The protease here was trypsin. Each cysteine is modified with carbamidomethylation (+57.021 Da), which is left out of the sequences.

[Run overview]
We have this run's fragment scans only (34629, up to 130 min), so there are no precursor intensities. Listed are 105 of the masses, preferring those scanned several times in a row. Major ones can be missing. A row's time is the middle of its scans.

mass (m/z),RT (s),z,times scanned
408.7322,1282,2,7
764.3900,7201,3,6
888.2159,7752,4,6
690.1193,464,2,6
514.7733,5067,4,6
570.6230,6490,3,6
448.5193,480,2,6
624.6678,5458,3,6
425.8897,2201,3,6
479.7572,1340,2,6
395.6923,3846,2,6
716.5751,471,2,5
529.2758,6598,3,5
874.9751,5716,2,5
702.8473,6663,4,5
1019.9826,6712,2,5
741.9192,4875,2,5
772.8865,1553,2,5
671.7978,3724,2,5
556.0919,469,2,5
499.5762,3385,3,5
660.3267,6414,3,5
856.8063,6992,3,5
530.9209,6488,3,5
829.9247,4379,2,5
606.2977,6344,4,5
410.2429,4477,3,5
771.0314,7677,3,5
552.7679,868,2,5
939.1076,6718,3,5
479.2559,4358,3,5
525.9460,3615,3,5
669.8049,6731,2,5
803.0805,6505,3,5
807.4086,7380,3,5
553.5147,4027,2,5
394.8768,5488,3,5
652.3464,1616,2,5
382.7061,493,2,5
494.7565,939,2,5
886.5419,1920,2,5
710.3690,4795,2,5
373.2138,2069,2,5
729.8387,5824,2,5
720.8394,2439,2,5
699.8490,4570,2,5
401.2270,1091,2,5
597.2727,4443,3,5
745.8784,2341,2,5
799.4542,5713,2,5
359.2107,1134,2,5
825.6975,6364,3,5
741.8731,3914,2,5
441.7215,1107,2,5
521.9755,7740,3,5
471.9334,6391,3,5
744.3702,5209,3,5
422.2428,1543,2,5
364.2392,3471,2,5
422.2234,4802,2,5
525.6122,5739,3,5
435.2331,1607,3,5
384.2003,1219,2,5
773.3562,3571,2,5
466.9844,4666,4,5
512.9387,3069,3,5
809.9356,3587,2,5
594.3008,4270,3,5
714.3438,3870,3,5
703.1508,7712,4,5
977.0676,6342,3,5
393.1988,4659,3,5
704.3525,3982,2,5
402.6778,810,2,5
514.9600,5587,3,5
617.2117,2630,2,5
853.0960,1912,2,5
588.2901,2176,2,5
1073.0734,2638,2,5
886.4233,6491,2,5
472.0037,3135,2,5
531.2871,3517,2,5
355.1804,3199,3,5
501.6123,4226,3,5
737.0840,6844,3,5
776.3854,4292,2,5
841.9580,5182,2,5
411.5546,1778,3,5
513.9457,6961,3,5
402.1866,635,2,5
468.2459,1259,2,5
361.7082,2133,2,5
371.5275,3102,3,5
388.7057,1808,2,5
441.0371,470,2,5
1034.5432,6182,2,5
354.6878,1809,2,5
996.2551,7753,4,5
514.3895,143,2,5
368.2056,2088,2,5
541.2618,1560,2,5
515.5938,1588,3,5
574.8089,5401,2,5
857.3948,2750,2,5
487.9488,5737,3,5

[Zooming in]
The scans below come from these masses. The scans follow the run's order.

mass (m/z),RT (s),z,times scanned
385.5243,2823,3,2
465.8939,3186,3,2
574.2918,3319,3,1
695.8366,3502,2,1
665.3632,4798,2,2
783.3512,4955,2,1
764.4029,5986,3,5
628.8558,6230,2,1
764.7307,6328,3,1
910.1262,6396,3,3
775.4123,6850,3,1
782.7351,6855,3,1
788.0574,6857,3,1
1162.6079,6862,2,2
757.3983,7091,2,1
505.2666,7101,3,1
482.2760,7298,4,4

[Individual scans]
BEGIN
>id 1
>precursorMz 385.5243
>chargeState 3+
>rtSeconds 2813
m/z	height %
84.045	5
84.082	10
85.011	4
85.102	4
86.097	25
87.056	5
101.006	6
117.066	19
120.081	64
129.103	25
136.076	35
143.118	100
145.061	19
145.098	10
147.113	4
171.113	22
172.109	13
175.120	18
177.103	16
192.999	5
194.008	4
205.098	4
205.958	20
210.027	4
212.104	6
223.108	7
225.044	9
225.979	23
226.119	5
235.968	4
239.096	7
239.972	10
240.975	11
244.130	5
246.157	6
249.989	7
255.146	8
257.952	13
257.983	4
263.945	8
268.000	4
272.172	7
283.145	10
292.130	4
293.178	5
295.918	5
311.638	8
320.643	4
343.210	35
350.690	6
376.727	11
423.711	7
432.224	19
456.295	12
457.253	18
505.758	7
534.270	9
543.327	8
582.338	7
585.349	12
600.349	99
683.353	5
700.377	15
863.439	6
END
Top hit: SGFYDKNPAR (99%)
Annotation: [(175.120, "y_1 +R"), (246.157, "y_2 +A"), (343.210, "y_3 +P"), (172.109, "y_3 2+"), (457.253, "y_4 +N"), (585.349, "y_5 +K"), (293.178, "y_5 2+"), (700.377, "y_6 +D"), (350.690, "y_6 2+"), (863.439, "y_7 +Y"), (432.224, "y_7 2+"), (505.758, "y_8 2+ +F"), (534.270, "y_9 2+ +G"), (145.061, "b_2 +SG"), (292.130, "b_3 +F"), (683.353, "y_6-NH3"), (423.711, "y_7-NH3 2+"), (117.066, "a_2"), (84.082, "immonium K-NH3"), (87.056, "immonium N"), (120.081, "immonium F"), (136.076, "immonium Y")]

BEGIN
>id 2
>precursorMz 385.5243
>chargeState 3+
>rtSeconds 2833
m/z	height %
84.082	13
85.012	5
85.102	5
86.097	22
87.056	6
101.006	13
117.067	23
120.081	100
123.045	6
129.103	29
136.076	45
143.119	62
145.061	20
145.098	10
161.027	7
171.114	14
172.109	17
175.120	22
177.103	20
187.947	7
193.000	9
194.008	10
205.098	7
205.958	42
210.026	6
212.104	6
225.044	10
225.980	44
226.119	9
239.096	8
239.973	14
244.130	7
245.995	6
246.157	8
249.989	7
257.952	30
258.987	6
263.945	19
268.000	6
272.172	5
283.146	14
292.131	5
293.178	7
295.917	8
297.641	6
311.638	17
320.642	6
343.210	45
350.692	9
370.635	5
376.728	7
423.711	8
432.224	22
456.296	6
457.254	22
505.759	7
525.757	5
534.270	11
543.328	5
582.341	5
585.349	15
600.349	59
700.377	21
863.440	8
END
The same precursor as scan 1 and at about the same time. Shared peaks include scan 1's y_5, y_5 2+, y_6, y_6 2+, y_7, y_7 2+, y_8 2+ and y_9 2+.
Top hit: SGFYDKNPAR (99%)
Annotation: [(175.120, "y_1 +R"), (246.157, "y_2 +A"), (343.210, "y_3 +P"), (172.109, "y_3 2+"), (457.254, "y_4 +N"), (585.349, "y_5 +K"), (293.178, "y_5 2+"), (700.377, "y_6 +D"), (350.692, "y_6 2+"), (863.440, "y_7 +Y"), (432.224, "y_7 2+"), (505.759, "y_8 2+ +F"), (534.270, "y_9 2+ +G"), (145.061, "b_2 +SG"), (292.131, "b_3 +F"), (423.711, "y_7-NH3 2+"), (525.757, "y_9-NH3 2+"), (117.067, "a_2"), (177.103, "internal-GF-CO"), (205.098, "internal-GF"), (212.104, "internal-NP"), (244.130, "internal-DK"), (84.082, "immonium K-NH3"), (87.056, "immonium N"), (120.081, "immonium F"), (136.076, "immonium Y")]

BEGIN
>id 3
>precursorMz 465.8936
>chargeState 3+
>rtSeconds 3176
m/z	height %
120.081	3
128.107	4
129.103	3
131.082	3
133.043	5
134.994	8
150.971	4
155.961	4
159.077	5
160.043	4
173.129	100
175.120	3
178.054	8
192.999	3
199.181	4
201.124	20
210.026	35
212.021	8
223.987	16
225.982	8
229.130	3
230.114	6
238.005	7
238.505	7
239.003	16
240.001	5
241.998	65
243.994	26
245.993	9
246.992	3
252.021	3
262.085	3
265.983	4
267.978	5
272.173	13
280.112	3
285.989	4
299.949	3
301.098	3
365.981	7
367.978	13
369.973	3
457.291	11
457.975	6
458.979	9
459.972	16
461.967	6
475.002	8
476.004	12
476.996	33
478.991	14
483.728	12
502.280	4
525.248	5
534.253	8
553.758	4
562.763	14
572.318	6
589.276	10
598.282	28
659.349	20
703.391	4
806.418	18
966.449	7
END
Top hit: SIAGTCFSDGKPR (99%)
Annotation: [(175.120, "y_1 +R"), (272.173, "y_2 +P"), (457.291, "y_4 +GK"), (572.318, "y_5 +D"), (659.349, "y_6 +S"), (806.418, "y_7 +F"), (966.449, "y_8 +C"), (483.728, "y_8 2+"), (534.253, "y_9 2+ +T"), (598.282, "y_11 2+ +AG"), (201.124, "b_2 +SI"), (562.763, "b_11 2+"), (525.248, "y_9-H2O 2+"), (589.276, "y_11-H2O 2+"), (173.129, "a_2"), (230.114, "internal-AGT"), (120.081, "immonium F"), (133.043, "immonium C(cam)")]

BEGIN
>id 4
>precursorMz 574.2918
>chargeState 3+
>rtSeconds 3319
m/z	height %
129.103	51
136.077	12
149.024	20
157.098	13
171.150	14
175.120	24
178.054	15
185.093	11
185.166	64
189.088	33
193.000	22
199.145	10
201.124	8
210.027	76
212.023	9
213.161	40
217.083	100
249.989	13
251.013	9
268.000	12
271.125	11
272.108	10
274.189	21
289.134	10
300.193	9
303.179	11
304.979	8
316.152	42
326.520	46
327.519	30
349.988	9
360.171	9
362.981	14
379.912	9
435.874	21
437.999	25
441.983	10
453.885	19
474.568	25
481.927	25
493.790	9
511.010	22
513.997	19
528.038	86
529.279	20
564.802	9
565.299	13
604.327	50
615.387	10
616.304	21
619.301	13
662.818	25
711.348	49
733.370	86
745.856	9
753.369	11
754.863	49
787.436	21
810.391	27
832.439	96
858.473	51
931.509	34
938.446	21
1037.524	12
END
Top hit: VLSPSAEVQGHSPEQR (99%)
Annotation: [(175.120, "y_1 +R"), (303.179, "y_2 +Q"), (529.279, "y_4 +PE"), (616.304, "y_5 +S"), (753.369, "y_6 +H"), (810.391, "y_7 +G"), (938.446, "y_8 +Q"), (1037.524, "y_9 +V"), (619.301, "y_11 2+ +AE"), (662.818, "y_12 2+ +S"), (711.348, "y_13 2+ +P"), (474.568, "y_13 3+"), (754.863, "y_14 2+ +S"), (213.161, "b_2 +VL"), (300.193, "b_3 +S"), (745.856, "y_14-H2O 2+"), (185.166, "a_2")]
Apparently also in the isolation window: SEVVEGCIVR, 2+, precursor 574.29. Ions: b_2 217.083, y_2 274.189, b_3 316.152, y_5 604.327, y_6 733.370, y_7 832.439, y_8 931.509

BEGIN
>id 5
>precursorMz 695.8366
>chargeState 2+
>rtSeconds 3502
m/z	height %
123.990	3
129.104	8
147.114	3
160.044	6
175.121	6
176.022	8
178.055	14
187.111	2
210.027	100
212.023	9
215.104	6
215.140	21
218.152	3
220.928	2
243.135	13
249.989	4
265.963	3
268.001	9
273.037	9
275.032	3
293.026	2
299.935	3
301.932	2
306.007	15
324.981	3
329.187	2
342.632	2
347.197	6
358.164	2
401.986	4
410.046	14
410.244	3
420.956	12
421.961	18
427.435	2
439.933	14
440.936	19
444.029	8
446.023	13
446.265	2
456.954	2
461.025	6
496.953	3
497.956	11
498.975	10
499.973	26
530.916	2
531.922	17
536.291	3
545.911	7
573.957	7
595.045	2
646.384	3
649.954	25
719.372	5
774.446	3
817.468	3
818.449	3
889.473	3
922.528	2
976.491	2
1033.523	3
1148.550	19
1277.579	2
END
Top hit: LEDGSDQSLVEAK (99%)
Annotation: [(147.114, "y_1 +K"), (218.152, "y_2 +A"), (347.197, "y_3 +E"), (446.265, "y_4 +V"), (646.384, "y_6 +SL"), (774.446, "y_7 +Q"), (889.473, "y_8 +D"), (976.491, "y_9 +S"), (1033.523, "y_10 +G"), (1148.550, "y_11 +D"), (1277.579, "y_12 +E"), (243.135, "b_2 +LE"), (358.164, "b_3 +D"), (129.104, "y_1-H2O"), (329.187, "y_3-H2O"), (215.140, "a_2")]

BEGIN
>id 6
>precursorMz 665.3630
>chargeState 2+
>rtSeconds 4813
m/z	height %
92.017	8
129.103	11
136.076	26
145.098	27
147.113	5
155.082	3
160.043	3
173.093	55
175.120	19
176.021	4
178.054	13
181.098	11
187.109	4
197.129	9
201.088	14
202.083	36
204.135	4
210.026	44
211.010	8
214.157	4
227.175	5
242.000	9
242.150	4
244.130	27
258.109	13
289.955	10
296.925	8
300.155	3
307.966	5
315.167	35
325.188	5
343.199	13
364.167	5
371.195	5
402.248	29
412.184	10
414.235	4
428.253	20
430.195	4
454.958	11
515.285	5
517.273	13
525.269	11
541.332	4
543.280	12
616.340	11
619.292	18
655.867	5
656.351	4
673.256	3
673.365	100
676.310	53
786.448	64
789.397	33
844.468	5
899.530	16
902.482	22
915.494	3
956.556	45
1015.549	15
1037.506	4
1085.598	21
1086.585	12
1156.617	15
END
Top hit: SNILLIGPTGCGK (99%)
Annotation: [(147.113, "y_1 +K"), (204.135, "y_2 +G"), (364.167, "y_3 +C"), (619.292, "y_6 +PTG"), (676.310, "y_7 +G"), (789.397, "y_8 +I"), (902.482, "y_9 +L"), (1015.549, "y_10 +L"), (202.083, "b_2 +SN"), (315.167, "b_3 +I"), (428.253, "b_4 +L"), (541.332, "b_5 +L"), (129.103, "y_1-H2O"), (187.109, "y_2-NH3"), (656.351, "prec-H2O 2+")]
Apparently also in the isolation window: TAAEGLIGVDAGVR, 2+, precursor 664.86. Ions: b_2 173.093, y_1 175.120, b_3 244.130, y_4 402.248, b_5 430.195, y_5 517.273, b_6 543.280, y_6 616.340, y_7 673.365, y_8 786.448, y_9 899.530, y_10 956.556, y_11 1085.598

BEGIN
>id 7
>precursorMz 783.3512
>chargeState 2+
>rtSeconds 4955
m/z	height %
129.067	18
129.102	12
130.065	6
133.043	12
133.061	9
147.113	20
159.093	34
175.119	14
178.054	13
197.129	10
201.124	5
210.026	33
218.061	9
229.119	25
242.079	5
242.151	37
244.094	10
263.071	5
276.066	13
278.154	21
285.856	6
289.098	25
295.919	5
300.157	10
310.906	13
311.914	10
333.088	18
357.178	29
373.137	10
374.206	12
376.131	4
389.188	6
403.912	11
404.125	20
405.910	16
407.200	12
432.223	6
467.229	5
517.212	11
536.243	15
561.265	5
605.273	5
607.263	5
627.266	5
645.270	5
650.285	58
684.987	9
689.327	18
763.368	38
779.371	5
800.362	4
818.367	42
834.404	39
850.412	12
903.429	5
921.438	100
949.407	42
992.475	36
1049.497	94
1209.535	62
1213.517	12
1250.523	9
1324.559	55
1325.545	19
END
Top hit: GALDCGASAINEEMK (99%)
Annotation: [(147.113, "y_1 +K"), (278.154, "y_2 +M"), (407.200, "y_3 +E"), (536.243, "y_4 +E"), (650.285, "y_5 +N"), (763.368, "y_6 +I"), (834.404, "y_7 +A"), (921.438, "y_8 +S"), (992.475, "y_9 +A"), (1049.497, "y_10 +G"), (1209.535, "y_11 +C"), (605.273, "y_11 2+"), (1324.559, "y_12 +D"), (129.067, "b_2 +GA"), (242.151, "b_3 +L"), (357.178, "b_4 +D"), (517.212, "b_5 +C"), (645.270, "b_7 +GA"), (129.102, "y_1-H2O"), (389.188, "y_3-H2O"), (903.429, "y_8-H2O"), (627.266, "b_7-H2O"), (201.124, "internal-LD-CO"), (218.061, "internal-CG"), (229.119, "internal-LD"), (244.094, "internal-NE"), (276.066, "internal-DC"), (289.098, "internal-CGA"), (333.088, "internal-DCG"), (373.137, "internal-NEE"), (376.131, "internal-CGAS"), (404.125, "internal-DCGA"), (133.043, "immonium C(cam)")]
Apparently also in the isolation window: IGEVHDGAATM(ox)DWMEQEQER, 3+, precursor 783.33. Ions: y_1 175.119, b_3 300.157, y_3 432.223, y_4 561.265, y_5 689.327, b_8 779.371, y_6 818.367, b_9 850.412, y_7 949.407, b_12 1213.517, y_9 1250.523

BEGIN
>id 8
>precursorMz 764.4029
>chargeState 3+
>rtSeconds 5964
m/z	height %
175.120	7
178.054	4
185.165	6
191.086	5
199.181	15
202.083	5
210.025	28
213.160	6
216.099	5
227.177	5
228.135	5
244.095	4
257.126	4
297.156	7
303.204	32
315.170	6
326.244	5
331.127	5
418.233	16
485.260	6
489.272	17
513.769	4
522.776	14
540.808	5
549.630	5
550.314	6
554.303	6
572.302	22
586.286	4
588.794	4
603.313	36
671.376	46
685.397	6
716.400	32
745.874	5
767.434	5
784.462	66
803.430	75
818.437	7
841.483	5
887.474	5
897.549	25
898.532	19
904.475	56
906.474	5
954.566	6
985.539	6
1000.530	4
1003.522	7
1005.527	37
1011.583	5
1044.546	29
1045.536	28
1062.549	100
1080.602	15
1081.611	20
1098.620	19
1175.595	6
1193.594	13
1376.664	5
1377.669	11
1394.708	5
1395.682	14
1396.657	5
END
Top hit: TNDKLVILGGSMGTTSLNADGVK (99%)
Annotation: [(303.204, "y_3 +GVK"), (418.233, "y_4 +D"), (489.272, "y_5 +A"), (603.313, "y_6 +N"), (716.400, "y_7 +L"), (803.430, "y_8 +S"), (904.475, "y_9 +T"), (1005.527, "y_10 +T"), (1062.549, "y_11 +G"), (1193.594, "y_12 +M"), (216.099, "b_2 +TN"), (331.127, "b_3 +D"), (572.302, "b_5 +KL"), (671.376, "b_6 +V"), (784.462, "b_7 +I"), (897.549, "b_8 +L"), (954.566, "b_9 +G"), (1011.583, "b_10 +G"), (1098.620, "b_11 +S"), (586.286, "y_6-NH3"), (1044.546, "y_11-H2O"), (522.776, "y_11-H2O 2+"), (1175.595, "y_12-H2O"), (588.794, "y_12-NH3 2+"), (1376.664, "y_15-H2O"), (745.874, "y_16-NH3 2+"), (554.303, "b_5-H2O"), (767.434, "b_7-NH3"), (1080.602, "b_11-H2O"), (540.808, "b_11-H2O 2+"), (185.165, "internal-LV-CO"), (199.181, "internal-IL-CO"), (202.083, "internal-GGS"), (213.160, "internal-LV"), (227.177, "internal-IL"), (228.135, "internal-LN"), (244.095, "internal-ADG"), (297.156, "internal-SLN-H2O"), (315.170, "internal-SLN"), (326.244, "internal-LVI")]

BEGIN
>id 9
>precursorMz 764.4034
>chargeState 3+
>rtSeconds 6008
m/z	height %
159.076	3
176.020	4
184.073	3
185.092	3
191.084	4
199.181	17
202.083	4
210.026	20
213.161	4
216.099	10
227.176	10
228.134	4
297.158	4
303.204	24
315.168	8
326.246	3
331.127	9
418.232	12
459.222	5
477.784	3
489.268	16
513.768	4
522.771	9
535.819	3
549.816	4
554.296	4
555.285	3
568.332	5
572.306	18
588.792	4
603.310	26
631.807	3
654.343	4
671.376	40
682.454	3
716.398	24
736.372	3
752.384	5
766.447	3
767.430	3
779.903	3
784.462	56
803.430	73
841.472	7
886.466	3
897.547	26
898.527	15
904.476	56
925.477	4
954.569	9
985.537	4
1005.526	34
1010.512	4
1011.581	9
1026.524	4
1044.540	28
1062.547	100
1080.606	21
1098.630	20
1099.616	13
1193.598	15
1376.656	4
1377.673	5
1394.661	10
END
Same precursor as scan 8. Recurring here: scan 8's y_5, y_6, y_7, y_8, y_9, y_10, y_11 and y_12.
Top hit: TNDKLVILGGSMGTTSLNADGVK (99%)
Annotation: [(303.204, "y_3 +GVK"), (418.232, "y_4 +D"), (489.268, "y_5 +A"), (603.310, "y_6 +N"), (716.398, "y_7 +L"), (803.430, "y_8 +S"), (904.476, "y_9 +T"), (1005.526, "y_10 +T"), (1062.547, "y_11 +G"), (1193.598, "y_12 +M"), (1394.661, "y_15 +GGS"), (216.099, "b_2 +TN"), (331.127, "b_3 +D"), (459.222, "b_4 +K"), (572.306, "b_5 +L"), (671.376, "b_6 +V"), (784.462, "b_7 +I"), (897.547, "b_8 +L"), (954.569, "b_9 +G"), (477.784, "b_9 2+"), (1011.581, "b_10 +G"), (1098.630, "b_11 +S"), (549.816, "b_11 2+"), (886.466, "y_9-H2O"), (1044.540, "y_11-H2O"), (522.771, "y_11-H2O 2+"), (588.792, "y_12-NH3 2+"), (631.807, "y_13-H2O 2+"), (1376.656, "y_15-H2O"), (554.296, "b_5-H2O"), (555.285, "b_5-NH3"), (654.343, "b_6-NH3"), (766.447, "b_7-H2O"), (767.430, "b_7-NH3"), (1080.606, "b_11-H2O"), (736.372, "b_15-NH3 2+"), (779.903, "b_16-NH3 2+"), (159.076, "internal-GT"), (184.073, "internal-GGS-H2O"), (199.181, "internal-IL-CO"), (202.083, "internal-GGS"), (213.161, "internal-LV"), (227.176, "internal-IL"), (228.134, "internal-LN"), (297.158, "internal-SLN-H2O"), (315.168, "internal-SLN"), (326.246, "internal-LVI")]

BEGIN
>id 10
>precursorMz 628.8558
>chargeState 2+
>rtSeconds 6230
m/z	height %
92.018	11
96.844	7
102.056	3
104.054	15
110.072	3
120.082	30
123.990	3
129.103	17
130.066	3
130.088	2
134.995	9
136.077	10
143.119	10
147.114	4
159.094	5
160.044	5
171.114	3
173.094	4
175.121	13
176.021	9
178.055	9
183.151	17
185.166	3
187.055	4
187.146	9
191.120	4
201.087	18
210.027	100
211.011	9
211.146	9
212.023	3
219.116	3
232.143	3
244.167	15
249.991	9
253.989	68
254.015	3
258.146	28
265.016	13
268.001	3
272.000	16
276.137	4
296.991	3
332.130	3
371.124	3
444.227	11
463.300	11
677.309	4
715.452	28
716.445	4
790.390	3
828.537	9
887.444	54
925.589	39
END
Top hit: EAMPISGILIGR (99%)
Annotation: [(175.121, "y_1 +R"), (232.143, "y_2 +G"), (715.452, "y_7"), (828.537, "y_8 +I"), (925.589, "y_9 +P"), (463.300, "y_9 2+"), (201.087, "b_2 +EA"), (332.130, "b_3 +M"), (102.056, "a_1"), (173.094, "a_2"), (258.146, "internal-ISG"), (104.054, "immonium M")]

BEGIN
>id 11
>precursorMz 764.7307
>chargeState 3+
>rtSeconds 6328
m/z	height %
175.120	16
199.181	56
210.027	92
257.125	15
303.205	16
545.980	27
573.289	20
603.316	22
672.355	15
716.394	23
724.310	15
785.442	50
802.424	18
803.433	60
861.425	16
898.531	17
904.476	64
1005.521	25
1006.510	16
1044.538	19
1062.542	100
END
Compared with scan 9, the neutral mass is about 0.98 Da heavier. Shared peaks include that scan's y_3, y_6, y_7, y_8, y_9, y_10 and y_11. Moved by the same mass: that scan's b_5 to 573.289, b_6 to 672.355, b_7 to 785.442, b_8 to 898.531.
Top hit: TN(deam)DKLVILGGSMGTTSLNADGVK (95%)
Annotation: [(303.205, "y_3 +GVK"), (603.316, "y_6 +NAD"), (716.394, "y_7 +L"), (803.433, "y_8 +S"), (904.476, "y_9 +T"), (1005.521, "y_10 +T"), (1062.542, "y_11 +G"), (573.289, "b_5"), (672.355, "b_6 +V"), (785.442, "b_7 +I"), (898.531, "b_8 +L"), (1044.538, "y_11-H2O")]

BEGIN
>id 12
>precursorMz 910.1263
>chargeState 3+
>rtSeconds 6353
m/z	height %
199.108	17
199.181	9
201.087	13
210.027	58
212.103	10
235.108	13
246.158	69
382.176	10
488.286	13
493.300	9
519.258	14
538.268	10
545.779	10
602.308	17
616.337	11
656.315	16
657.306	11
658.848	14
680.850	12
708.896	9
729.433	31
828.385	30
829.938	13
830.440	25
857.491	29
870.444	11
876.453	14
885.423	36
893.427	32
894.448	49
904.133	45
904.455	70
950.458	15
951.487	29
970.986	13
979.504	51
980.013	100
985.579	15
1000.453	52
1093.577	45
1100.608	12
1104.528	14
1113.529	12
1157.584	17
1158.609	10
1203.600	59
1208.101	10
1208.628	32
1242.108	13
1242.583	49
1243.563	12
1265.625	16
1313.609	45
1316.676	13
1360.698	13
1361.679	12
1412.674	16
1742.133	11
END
Top hit: ILAEAAHDEPGVIVAEIDTQHSADAR (90%)
Annotation: [(246.158, "y_2 +AR"), (519.258, "y_5 +SAD"), (656.315, "y_6 +H"), (885.423, "y_8 +TQ"), (1000.453, "y_9 +D"), (1113.529, "y_10 +I"), (1242.583, "y_11 +E"), (1313.609, "y_12 +A"), (657.306, "y_12 2+"), (1412.674, "y_13 +V"), (950.458, "b_9"), (1104.528, "b_11 +PG"), (1203.600, "b_12 +V"), (602.308, "b_12 2+"), (1316.676, "b_13 +I"), (658.848, "b_13 2+"), (1242.108, "b_24 2+"), (199.181, "a_2"), (904.133, "prec-H2O 3+"), (904.455, "prec-NH3 3+"), (201.087, "internal-AE")]
Apparently also in the isolation window: TPNTENLGLEAAGVEMDKQGAIVVDR, 3+, precursor 909.79. Ions: b_2 199.108, y_4 488.286, y_9 985.579, y_10 1100.608, y_12 1360.698

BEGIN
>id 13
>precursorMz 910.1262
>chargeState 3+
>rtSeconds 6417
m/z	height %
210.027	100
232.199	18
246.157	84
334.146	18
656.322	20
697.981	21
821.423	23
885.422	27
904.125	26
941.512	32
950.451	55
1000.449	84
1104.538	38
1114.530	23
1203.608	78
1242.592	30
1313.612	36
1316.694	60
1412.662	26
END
Same precursor as scan 12. The peaks in common include scan 12's b_12, b_13, y_2, y_6, y_8, y_9, y_11 and y_12.
Top hit: ILAEAAHDEPGVIVAEIDTQHSADAR (90%)
Annotation: [(246.157, "y_2 +AR"), (656.322, "y_6"), (885.422, "y_8 +TQ"), (1000.449, "y_9 +D"), (1242.592, "y_11 +EI"), (1313.612, "y_12 +A"), (821.423, "b_8"), (950.451, "b_9 +E"), (1104.538, "b_11 +PG"), (1203.608, "b_12 +V"), (1316.694, "b_13 +I"), (904.125, "prec-H2O 3+")]

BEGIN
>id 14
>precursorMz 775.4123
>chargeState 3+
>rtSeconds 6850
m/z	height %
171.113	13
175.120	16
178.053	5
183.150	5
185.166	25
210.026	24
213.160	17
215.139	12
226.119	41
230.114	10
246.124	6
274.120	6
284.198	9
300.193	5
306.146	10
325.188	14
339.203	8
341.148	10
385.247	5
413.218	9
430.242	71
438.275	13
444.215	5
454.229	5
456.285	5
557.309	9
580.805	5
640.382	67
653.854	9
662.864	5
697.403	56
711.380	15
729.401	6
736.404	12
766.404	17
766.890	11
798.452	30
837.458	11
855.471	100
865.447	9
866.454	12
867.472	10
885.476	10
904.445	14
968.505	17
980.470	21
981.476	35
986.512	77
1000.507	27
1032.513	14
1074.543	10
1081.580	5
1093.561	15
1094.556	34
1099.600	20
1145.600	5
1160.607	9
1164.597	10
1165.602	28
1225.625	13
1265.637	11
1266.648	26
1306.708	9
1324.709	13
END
Top hit: IVSWATAGVDPQIMGTGPIPASR (90%)
Annotation: [(175.120, "y_1 +R"), (430.242, "y_4 +PAS"), (640.382, "y_6 +PI"), (697.403, "y_7 +G"), (798.452, "y_8 +T"), (855.471, "y_9 +G"), (986.512, "y_10 +M"), (1099.600, "y_11 +I"), (1324.709, "y_13 +PQ"), (662.864, "y_13 2+"), (213.160, "b_2 +IV"), (300.193, "b_3 +S"), (557.309, "b_5 +WA"), (729.401, "b_7 +TA"), (885.476, "b_9 +GV"), (1000.507, "b_10 +D"), (1225.625, "b_12 +PQ"), (413.218, "y_4-NH3"), (837.458, "y_9-H2O"), (968.505, "y_10-H2O"), (1081.580, "y_11-H2O"), (1306.708, "y_13-H2O"), (653.854, "y_13-H2O 2+"), (711.380, "b_7-H2O"), (867.472, "b_9-H2O"), (185.166, "a_2"), (226.119, "internal-PQ"), (230.114, "internal-TAG"), (246.124, "internal-SW-CO"), (274.120, "internal-SW"), (339.203, "internal-PQI"), (341.148, "internal-DPQ"), (454.229, "internal-DPQI")]
Apparently also in the isolation window: GLLTALDEGTANFVK, 2+, precursor 774.92. Ions: b_2 171.113, b_3 284.198, b_4 385.247, b_5 456.285, y_7 736.404, y_8 865.447, y_9 980.470, y_10 1093.561, y_11 1164.597, y_12 1265.637

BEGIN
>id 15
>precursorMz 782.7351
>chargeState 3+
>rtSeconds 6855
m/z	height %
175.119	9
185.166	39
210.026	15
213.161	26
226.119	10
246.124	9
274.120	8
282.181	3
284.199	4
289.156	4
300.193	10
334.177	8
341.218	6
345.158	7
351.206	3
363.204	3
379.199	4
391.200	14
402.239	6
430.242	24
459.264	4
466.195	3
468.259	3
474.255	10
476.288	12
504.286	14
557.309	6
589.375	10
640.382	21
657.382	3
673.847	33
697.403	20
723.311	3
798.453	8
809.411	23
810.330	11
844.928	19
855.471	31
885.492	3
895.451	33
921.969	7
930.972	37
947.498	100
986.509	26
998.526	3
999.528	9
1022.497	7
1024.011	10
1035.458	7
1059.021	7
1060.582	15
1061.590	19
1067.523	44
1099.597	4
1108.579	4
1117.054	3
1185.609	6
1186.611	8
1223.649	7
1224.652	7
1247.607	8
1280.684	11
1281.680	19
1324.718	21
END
Relative to scan 14, the neutral mass is about 21.97 Da heavier. Shared peaks include scan 14's y_4, y_6, y_7, y_8, y_9, y_10, y_11 and y_13. Shifted by that mass: that scan's b_10 to 1022.497, b_12 to 1247.607.
Top hit: IVSWATAGVDPQIMGTGPIPASR and a sodium ion in place of a proton (+21.982 Da), position not fixed by the fragments (90%)
Annotation: [(175.119, "y_1 +R"), (430.242, "y_4 +PAS"), (640.382, "y_6 +PI"), (697.403, "y_7 +G"), (798.453, "y_8 +T"), (855.471, "y_9 +G"), (986.509, "y_10 +M"), (1099.597, "y_11 +I"), (1324.718, "y_13 +PQ"), (809.411, "y_16 2+ +GVD(na)"), (844.928, "y_17 2+ +A"), (895.451, "y_18 2+ +T"), (930.972, "y_19 2+ +A"), (1024.011, "y_20 2+ +W"), (1067.523, "y_21 2+ +S"), (1117.054, "y_22 2+ +V"), (213.161, "b_2 +IV"), (300.193, "b_3 +S"), (557.309, "b_5 +WA"), (885.492, "b_9"), (1022.497, "b_10 +D(na)"), (1247.607, "b_12 +PQ"), (921.969, "y_19-H2O 2+"), (1059.021, "y_21-NH3 2+"), (282.181, "b_3-H2O"), (468.259, "b_4-H2O"), (185.166, "a_2"), (226.119, "internal-PQ"), (246.124, "internal-SW-CO"), (274.120, "internal-SW"), (345.158, "internal-SWA")]

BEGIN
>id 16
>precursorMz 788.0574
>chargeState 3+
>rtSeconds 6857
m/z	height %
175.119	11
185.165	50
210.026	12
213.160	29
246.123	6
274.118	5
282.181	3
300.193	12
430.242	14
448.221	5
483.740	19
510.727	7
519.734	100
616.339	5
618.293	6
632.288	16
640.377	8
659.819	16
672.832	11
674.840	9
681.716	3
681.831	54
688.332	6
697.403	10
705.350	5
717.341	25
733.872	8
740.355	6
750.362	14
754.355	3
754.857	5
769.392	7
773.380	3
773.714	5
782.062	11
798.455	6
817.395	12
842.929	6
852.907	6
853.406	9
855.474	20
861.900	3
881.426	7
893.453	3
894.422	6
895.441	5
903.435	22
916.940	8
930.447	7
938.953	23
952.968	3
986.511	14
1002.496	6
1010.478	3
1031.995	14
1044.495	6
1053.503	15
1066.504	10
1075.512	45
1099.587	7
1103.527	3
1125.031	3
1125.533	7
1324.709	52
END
Against scan 14, this peptide measures about 37.94 Da heavier. The peaks in common include scan 14's y_4, y_6, y_7, y_8, y_9, y_10, y_11 and y_13.
Top hit: IVSWATAGVDPQIMGTGPIPASR, carrying a calcium ion in place of two protons (+37.947 Da) at an undetermined site (90%)
Annotation: [(175.119, "y_1 +R"), (430.242, "y_4 +PAS"), (640.377, "y_6 +PI"), (697.403, "y_7 +G"), (798.455, "y_8 +T"), (855.474, "y_9 +G"), (986.511, "y_10 +M"), (1099.587, "y_11 +I"), (1324.709, "y_13 +PQ"), (817.395, "y_16 2+ +GVD(ca)"), (852.907, "y_17 2+ +A"), (903.435, "y_18 2+ +T"), (938.953, "y_19 2+ +A"), (1031.995, "y_20 2+ +W"), (688.332, "y_20 3+"), (1075.512, "y_21 2+ +S"), (717.341, "y_21 3+"), (1125.031, "y_22 2+ +V"), (750.362, "y_22 3+"), (213.160, "b_2 +IV"), (300.193, "b_3 +S"), (894.422, "y_18-H2O 2+"), (930.447, "y_19-NH3 2+"), (1066.504, "y_21-H2O 2+"), (282.181, "b_3-H2O"), (185.165, "a_2"), (782.062, "prec-H2O 3+"), (246.123, "internal-SW-CO"), (274.118, "internal-SW"), (853.406, "y_17 2+ isotope"), (1125.533, "y_22 2+ isotope")]

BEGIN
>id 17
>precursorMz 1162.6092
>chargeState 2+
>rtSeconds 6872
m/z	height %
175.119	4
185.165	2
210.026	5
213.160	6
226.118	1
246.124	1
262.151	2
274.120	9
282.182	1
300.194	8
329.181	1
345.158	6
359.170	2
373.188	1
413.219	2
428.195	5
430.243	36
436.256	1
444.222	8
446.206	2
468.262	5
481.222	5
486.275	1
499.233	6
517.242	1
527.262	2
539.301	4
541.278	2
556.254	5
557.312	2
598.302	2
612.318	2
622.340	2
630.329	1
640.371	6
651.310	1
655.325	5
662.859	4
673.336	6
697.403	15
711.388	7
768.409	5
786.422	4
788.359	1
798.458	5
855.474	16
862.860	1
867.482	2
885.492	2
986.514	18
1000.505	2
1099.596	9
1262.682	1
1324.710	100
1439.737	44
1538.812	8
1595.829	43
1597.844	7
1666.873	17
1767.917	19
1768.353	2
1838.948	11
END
The same neutral mass as scan 14, at another charge and at about the same time. Recurring here: that scan's y_6, y_7, y_8, y_9, y_10, y_11, y_13 and y_13 2+.
Top hit: IVSWATAGVDPQIMGTGPIPASR (99%)
Annotation: [(175.119, "y_1 +R"), (262.151, "y_2 +S"), (430.243, "y_4 +PA"), (640.371, "y_6 +PI"), (697.403, "y_7 +G"), (798.458, "y_8 +T"), (855.474, "y_9 +G"), (986.514, "y_10 +M"), (1099.596, "y_11 +I"), (1324.710, "y_13 +PQ"), (662.859, "y_13 2+"), (1439.737, "y_14 +D"), (1538.812, "y_15 +V"), (1595.829, "y_16 +G"), (1666.873, "y_17 +A"), (1767.917, "y_18 +T"), (1838.948, "y_19 +A"), (213.160, "b_2 +IV"), (300.194, "b_3 +S"), (486.275, "b_4 +W"), (557.312, "b_5 +A"), (786.422, "b_8 +TAG"), (885.492, "b_9 +V"), (1000.505, "b_10 +D"), (413.219, "y_4-NH3"), (282.182, "b_3-H2O"), (468.262, "b_4-H2O"), (539.301, "b_5-H2O"), (711.388, "b_7-H2O"), (768.409, "b_8-H2O"), (867.482, "b_9-H2O"), (185.165, "a_2"), (226.118, "internal-PQ"), (246.124, "internal-SW-CO"), (274.120, "internal-SW"), (329.181, "internal-TAGV"), (345.158, "internal-SWA"), (359.170, "internal-WAT"), (373.188, "internal-VSW"), (446.206, "internal-SWAT")]

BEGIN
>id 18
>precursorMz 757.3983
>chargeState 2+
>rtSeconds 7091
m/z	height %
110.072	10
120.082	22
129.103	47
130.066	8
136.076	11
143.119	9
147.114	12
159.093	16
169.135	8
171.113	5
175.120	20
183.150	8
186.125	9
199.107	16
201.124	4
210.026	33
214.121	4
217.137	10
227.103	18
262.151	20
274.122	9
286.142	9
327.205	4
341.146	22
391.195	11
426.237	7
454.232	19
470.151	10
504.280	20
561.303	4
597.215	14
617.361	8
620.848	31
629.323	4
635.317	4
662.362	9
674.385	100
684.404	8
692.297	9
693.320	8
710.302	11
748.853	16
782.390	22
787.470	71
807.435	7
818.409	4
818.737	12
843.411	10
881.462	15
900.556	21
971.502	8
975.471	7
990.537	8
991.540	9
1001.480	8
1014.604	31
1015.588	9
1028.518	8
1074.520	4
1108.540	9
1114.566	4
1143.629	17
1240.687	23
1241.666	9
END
Top hit: GDTPENLIGLLESR (99%)
Annotation: [(175.120, "y_1 +R"), (262.151, "y_2 +S"), (391.195, "y_3 +E"), (504.280, "y_4 +L"), (617.361, "y_5 +L"), (674.385, "y_6 +G"), (787.470, "y_7 +I"), (900.556, "y_8 +L"), (1014.604, "y_9 +N"), (1143.629, "y_10 +E"), (1240.687, "y_11 +P"), (620.848, "y_11 2+"), (662.362, "y_12-H2O 2+"), (597.215, "b_6-NH3"), (710.302, "b_7-NH3"), (143.119, "internal-IG-CO"), (171.113, "internal-IG"), (199.107, "internal-TP"), (227.103, "internal-PE"), (341.146, "internal-PEN"), (454.232, "internal-PENL")]

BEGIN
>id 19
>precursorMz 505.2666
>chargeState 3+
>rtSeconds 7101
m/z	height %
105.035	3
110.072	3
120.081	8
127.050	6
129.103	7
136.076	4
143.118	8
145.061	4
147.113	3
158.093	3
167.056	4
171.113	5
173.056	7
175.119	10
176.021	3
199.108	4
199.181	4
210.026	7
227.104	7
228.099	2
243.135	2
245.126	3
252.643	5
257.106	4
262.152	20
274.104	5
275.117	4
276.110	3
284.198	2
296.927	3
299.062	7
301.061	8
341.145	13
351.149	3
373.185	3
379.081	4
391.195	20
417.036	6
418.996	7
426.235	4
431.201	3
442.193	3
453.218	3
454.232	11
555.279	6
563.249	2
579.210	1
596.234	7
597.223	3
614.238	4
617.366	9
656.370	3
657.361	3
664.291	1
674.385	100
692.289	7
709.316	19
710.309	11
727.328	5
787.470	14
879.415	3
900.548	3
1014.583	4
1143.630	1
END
The same neutral mass as scan 18, in a different charge state and at about the same time. The peaks in common include scan 18's y_1, y_2, y_3, y_5, y_6, y_7, y_8 and y_10.
Top hit: GDTPENLIGLLESR (99%)
Annotation: [(175.119, "y_1 +R"), (262.152, "y_2 +S"), (391.195, "y_3 +E"), (252.643, "y_4 2+ +L"), (617.366, "y_5 +L"), (674.385, "y_6 +G"), (787.470, "y_7 +I"), (900.548, "y_8 +L"), (1143.630, "y_10 +EN"), (173.056, "b_2 +GD"), (274.104, "b_3 +T"), (614.238, "b_6 +PEN"), (727.328, "b_7 +L"), (158.093, "y_1-NH3"), (245.126, "y_2-NH3"), (373.185, "y_3-H2O"), (656.370, "y_6-H2O"), (657.361, "y_6-NH3"), (596.234, "b_6-H2O"), (709.316, "b_7-H2O"), (879.415, "b_9-H2O"), (145.061, "a_2"), (143.118, "internal-IG-CO"), (171.113, "internal-IG"), (199.108, "internal-TP"), (227.104, "internal-PE"), (243.135, "internal-LE"), (284.198, "internal-LIG"), (341.145, "internal-PEN"), (442.193, "internal-TPEN"), (454.232, "internal-PENL")]

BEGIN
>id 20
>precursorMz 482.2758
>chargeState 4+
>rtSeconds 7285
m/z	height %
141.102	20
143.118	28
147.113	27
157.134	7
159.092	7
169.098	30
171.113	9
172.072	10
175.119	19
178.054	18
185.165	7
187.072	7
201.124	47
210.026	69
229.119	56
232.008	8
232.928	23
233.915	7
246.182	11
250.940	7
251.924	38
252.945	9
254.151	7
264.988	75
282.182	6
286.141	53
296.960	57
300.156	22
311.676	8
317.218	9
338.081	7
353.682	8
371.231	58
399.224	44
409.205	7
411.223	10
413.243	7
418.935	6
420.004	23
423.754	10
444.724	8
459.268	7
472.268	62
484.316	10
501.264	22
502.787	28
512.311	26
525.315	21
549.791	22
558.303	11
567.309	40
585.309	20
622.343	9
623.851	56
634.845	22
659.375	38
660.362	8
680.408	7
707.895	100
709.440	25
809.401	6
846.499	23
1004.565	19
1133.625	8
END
Top hit: VEGIIPALESAHAIAHAVK (99%)
Annotation: [(147.113, "y_1 +K"), (246.182, "y_2 +V"), (317.218, "y_3 +A"), (525.315, "y_5 +AH"), (709.440, "y_7 +AI"), (846.499, "y_8 +H"), (423.754, "y_8 2+"), (459.268, "y_9 2+ +A"), (1004.565, "y_10 +S"), (502.787, "y_10 2+"), (1133.625, "y_11 +E"), (567.309, "y_11 2+"), (623.851, "y_12 2+ +L"), (659.375, "y_13 2+ +A"), (707.895, "y_14 2+ +P"), (472.268, "y_14 3+"), (229.119, "b_2 +VE"), (286.141, "b_3 +G"), (399.224, "b_4 +I"), (512.311, "b_5 +I"), (680.408, "b_7 +PA"), (558.303, "y_11-H2O 2+"), (201.124, "a_2"), (371.231, "a_4"), (484.316, "a_5"), (141.102, "internal-PA-CO"), (143.118, "internal-GI-CO"), (169.098, "internal-PA"), (171.113, "internal-GI"), (187.072, "internal-EG"), (282.182, "internal-IPA"), (300.156, "internal-EGI"), (411.223, "internal-PALE"), (413.243, "internal-EGII")]

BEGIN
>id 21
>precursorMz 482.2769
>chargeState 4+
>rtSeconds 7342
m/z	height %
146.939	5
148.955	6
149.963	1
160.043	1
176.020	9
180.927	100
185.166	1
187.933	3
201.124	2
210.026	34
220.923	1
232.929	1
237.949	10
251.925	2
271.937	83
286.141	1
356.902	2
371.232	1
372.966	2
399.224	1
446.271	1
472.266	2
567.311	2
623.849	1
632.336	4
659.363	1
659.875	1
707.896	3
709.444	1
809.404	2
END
Same precursor as scan 20. The peaks in common include that scan's b_3, b_4, y_7, y_11 2+, y_12 2+, y_13 2+, y_14 2+ and y_14 3+.
Top hit: VEGIIPALESAHAIAHAVK (90%)
Annotation: [(709.444, "y_7"), (567.311, "y_11 2+"), (623.849, "y_12 2+ +L"), (659.363, "y_13 2+ +A"), (707.896, "y_14 2+ +P"), (472.266, "y_14 3+"), (286.141, "b_3 +VEG"), (399.224, "b_4 +I"), (201.124, "a_2"), (371.232, "a_4")]

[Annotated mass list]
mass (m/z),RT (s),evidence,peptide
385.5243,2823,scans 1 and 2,SGFYDKNPAR
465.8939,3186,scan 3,SIAGTCFSDGKPR
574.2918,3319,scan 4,VLSPSAEVQGHSPEQR
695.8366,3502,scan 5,LEDGSDQSLVEAK
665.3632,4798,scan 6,SNILLIGPTGCGK
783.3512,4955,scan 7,GALDCGASAINEEMK
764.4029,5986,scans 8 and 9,TNDKLVILGGSMGTTSLNADGVK
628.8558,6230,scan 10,EAMPISGILIGR
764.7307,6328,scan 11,TN(deam)DKLVILGGSMGTTSLNADGVK
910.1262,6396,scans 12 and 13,ILAEAAHDEPGVIVAEIDTQHSADAR
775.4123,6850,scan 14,IVSWATAGVDPQIMGTGPIPASR
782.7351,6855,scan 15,IVSWATAGVDPQIMGTGPIPASR with a sodium ion in place of a proton (+21.982 Da) (unlocalised)
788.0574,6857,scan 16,IVSWATAGVDPQIMGTGPIPASR with a calcium ion in place of two protons (+37.947 Da) (unlocalised)
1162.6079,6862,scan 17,IVSWATAGVDPQIMGTGPIPASR
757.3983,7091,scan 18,GDTPENLIGLLESR
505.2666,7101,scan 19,GDTPENLIGLLESR
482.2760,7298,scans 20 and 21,VEGIIPALESAHAIAHAVK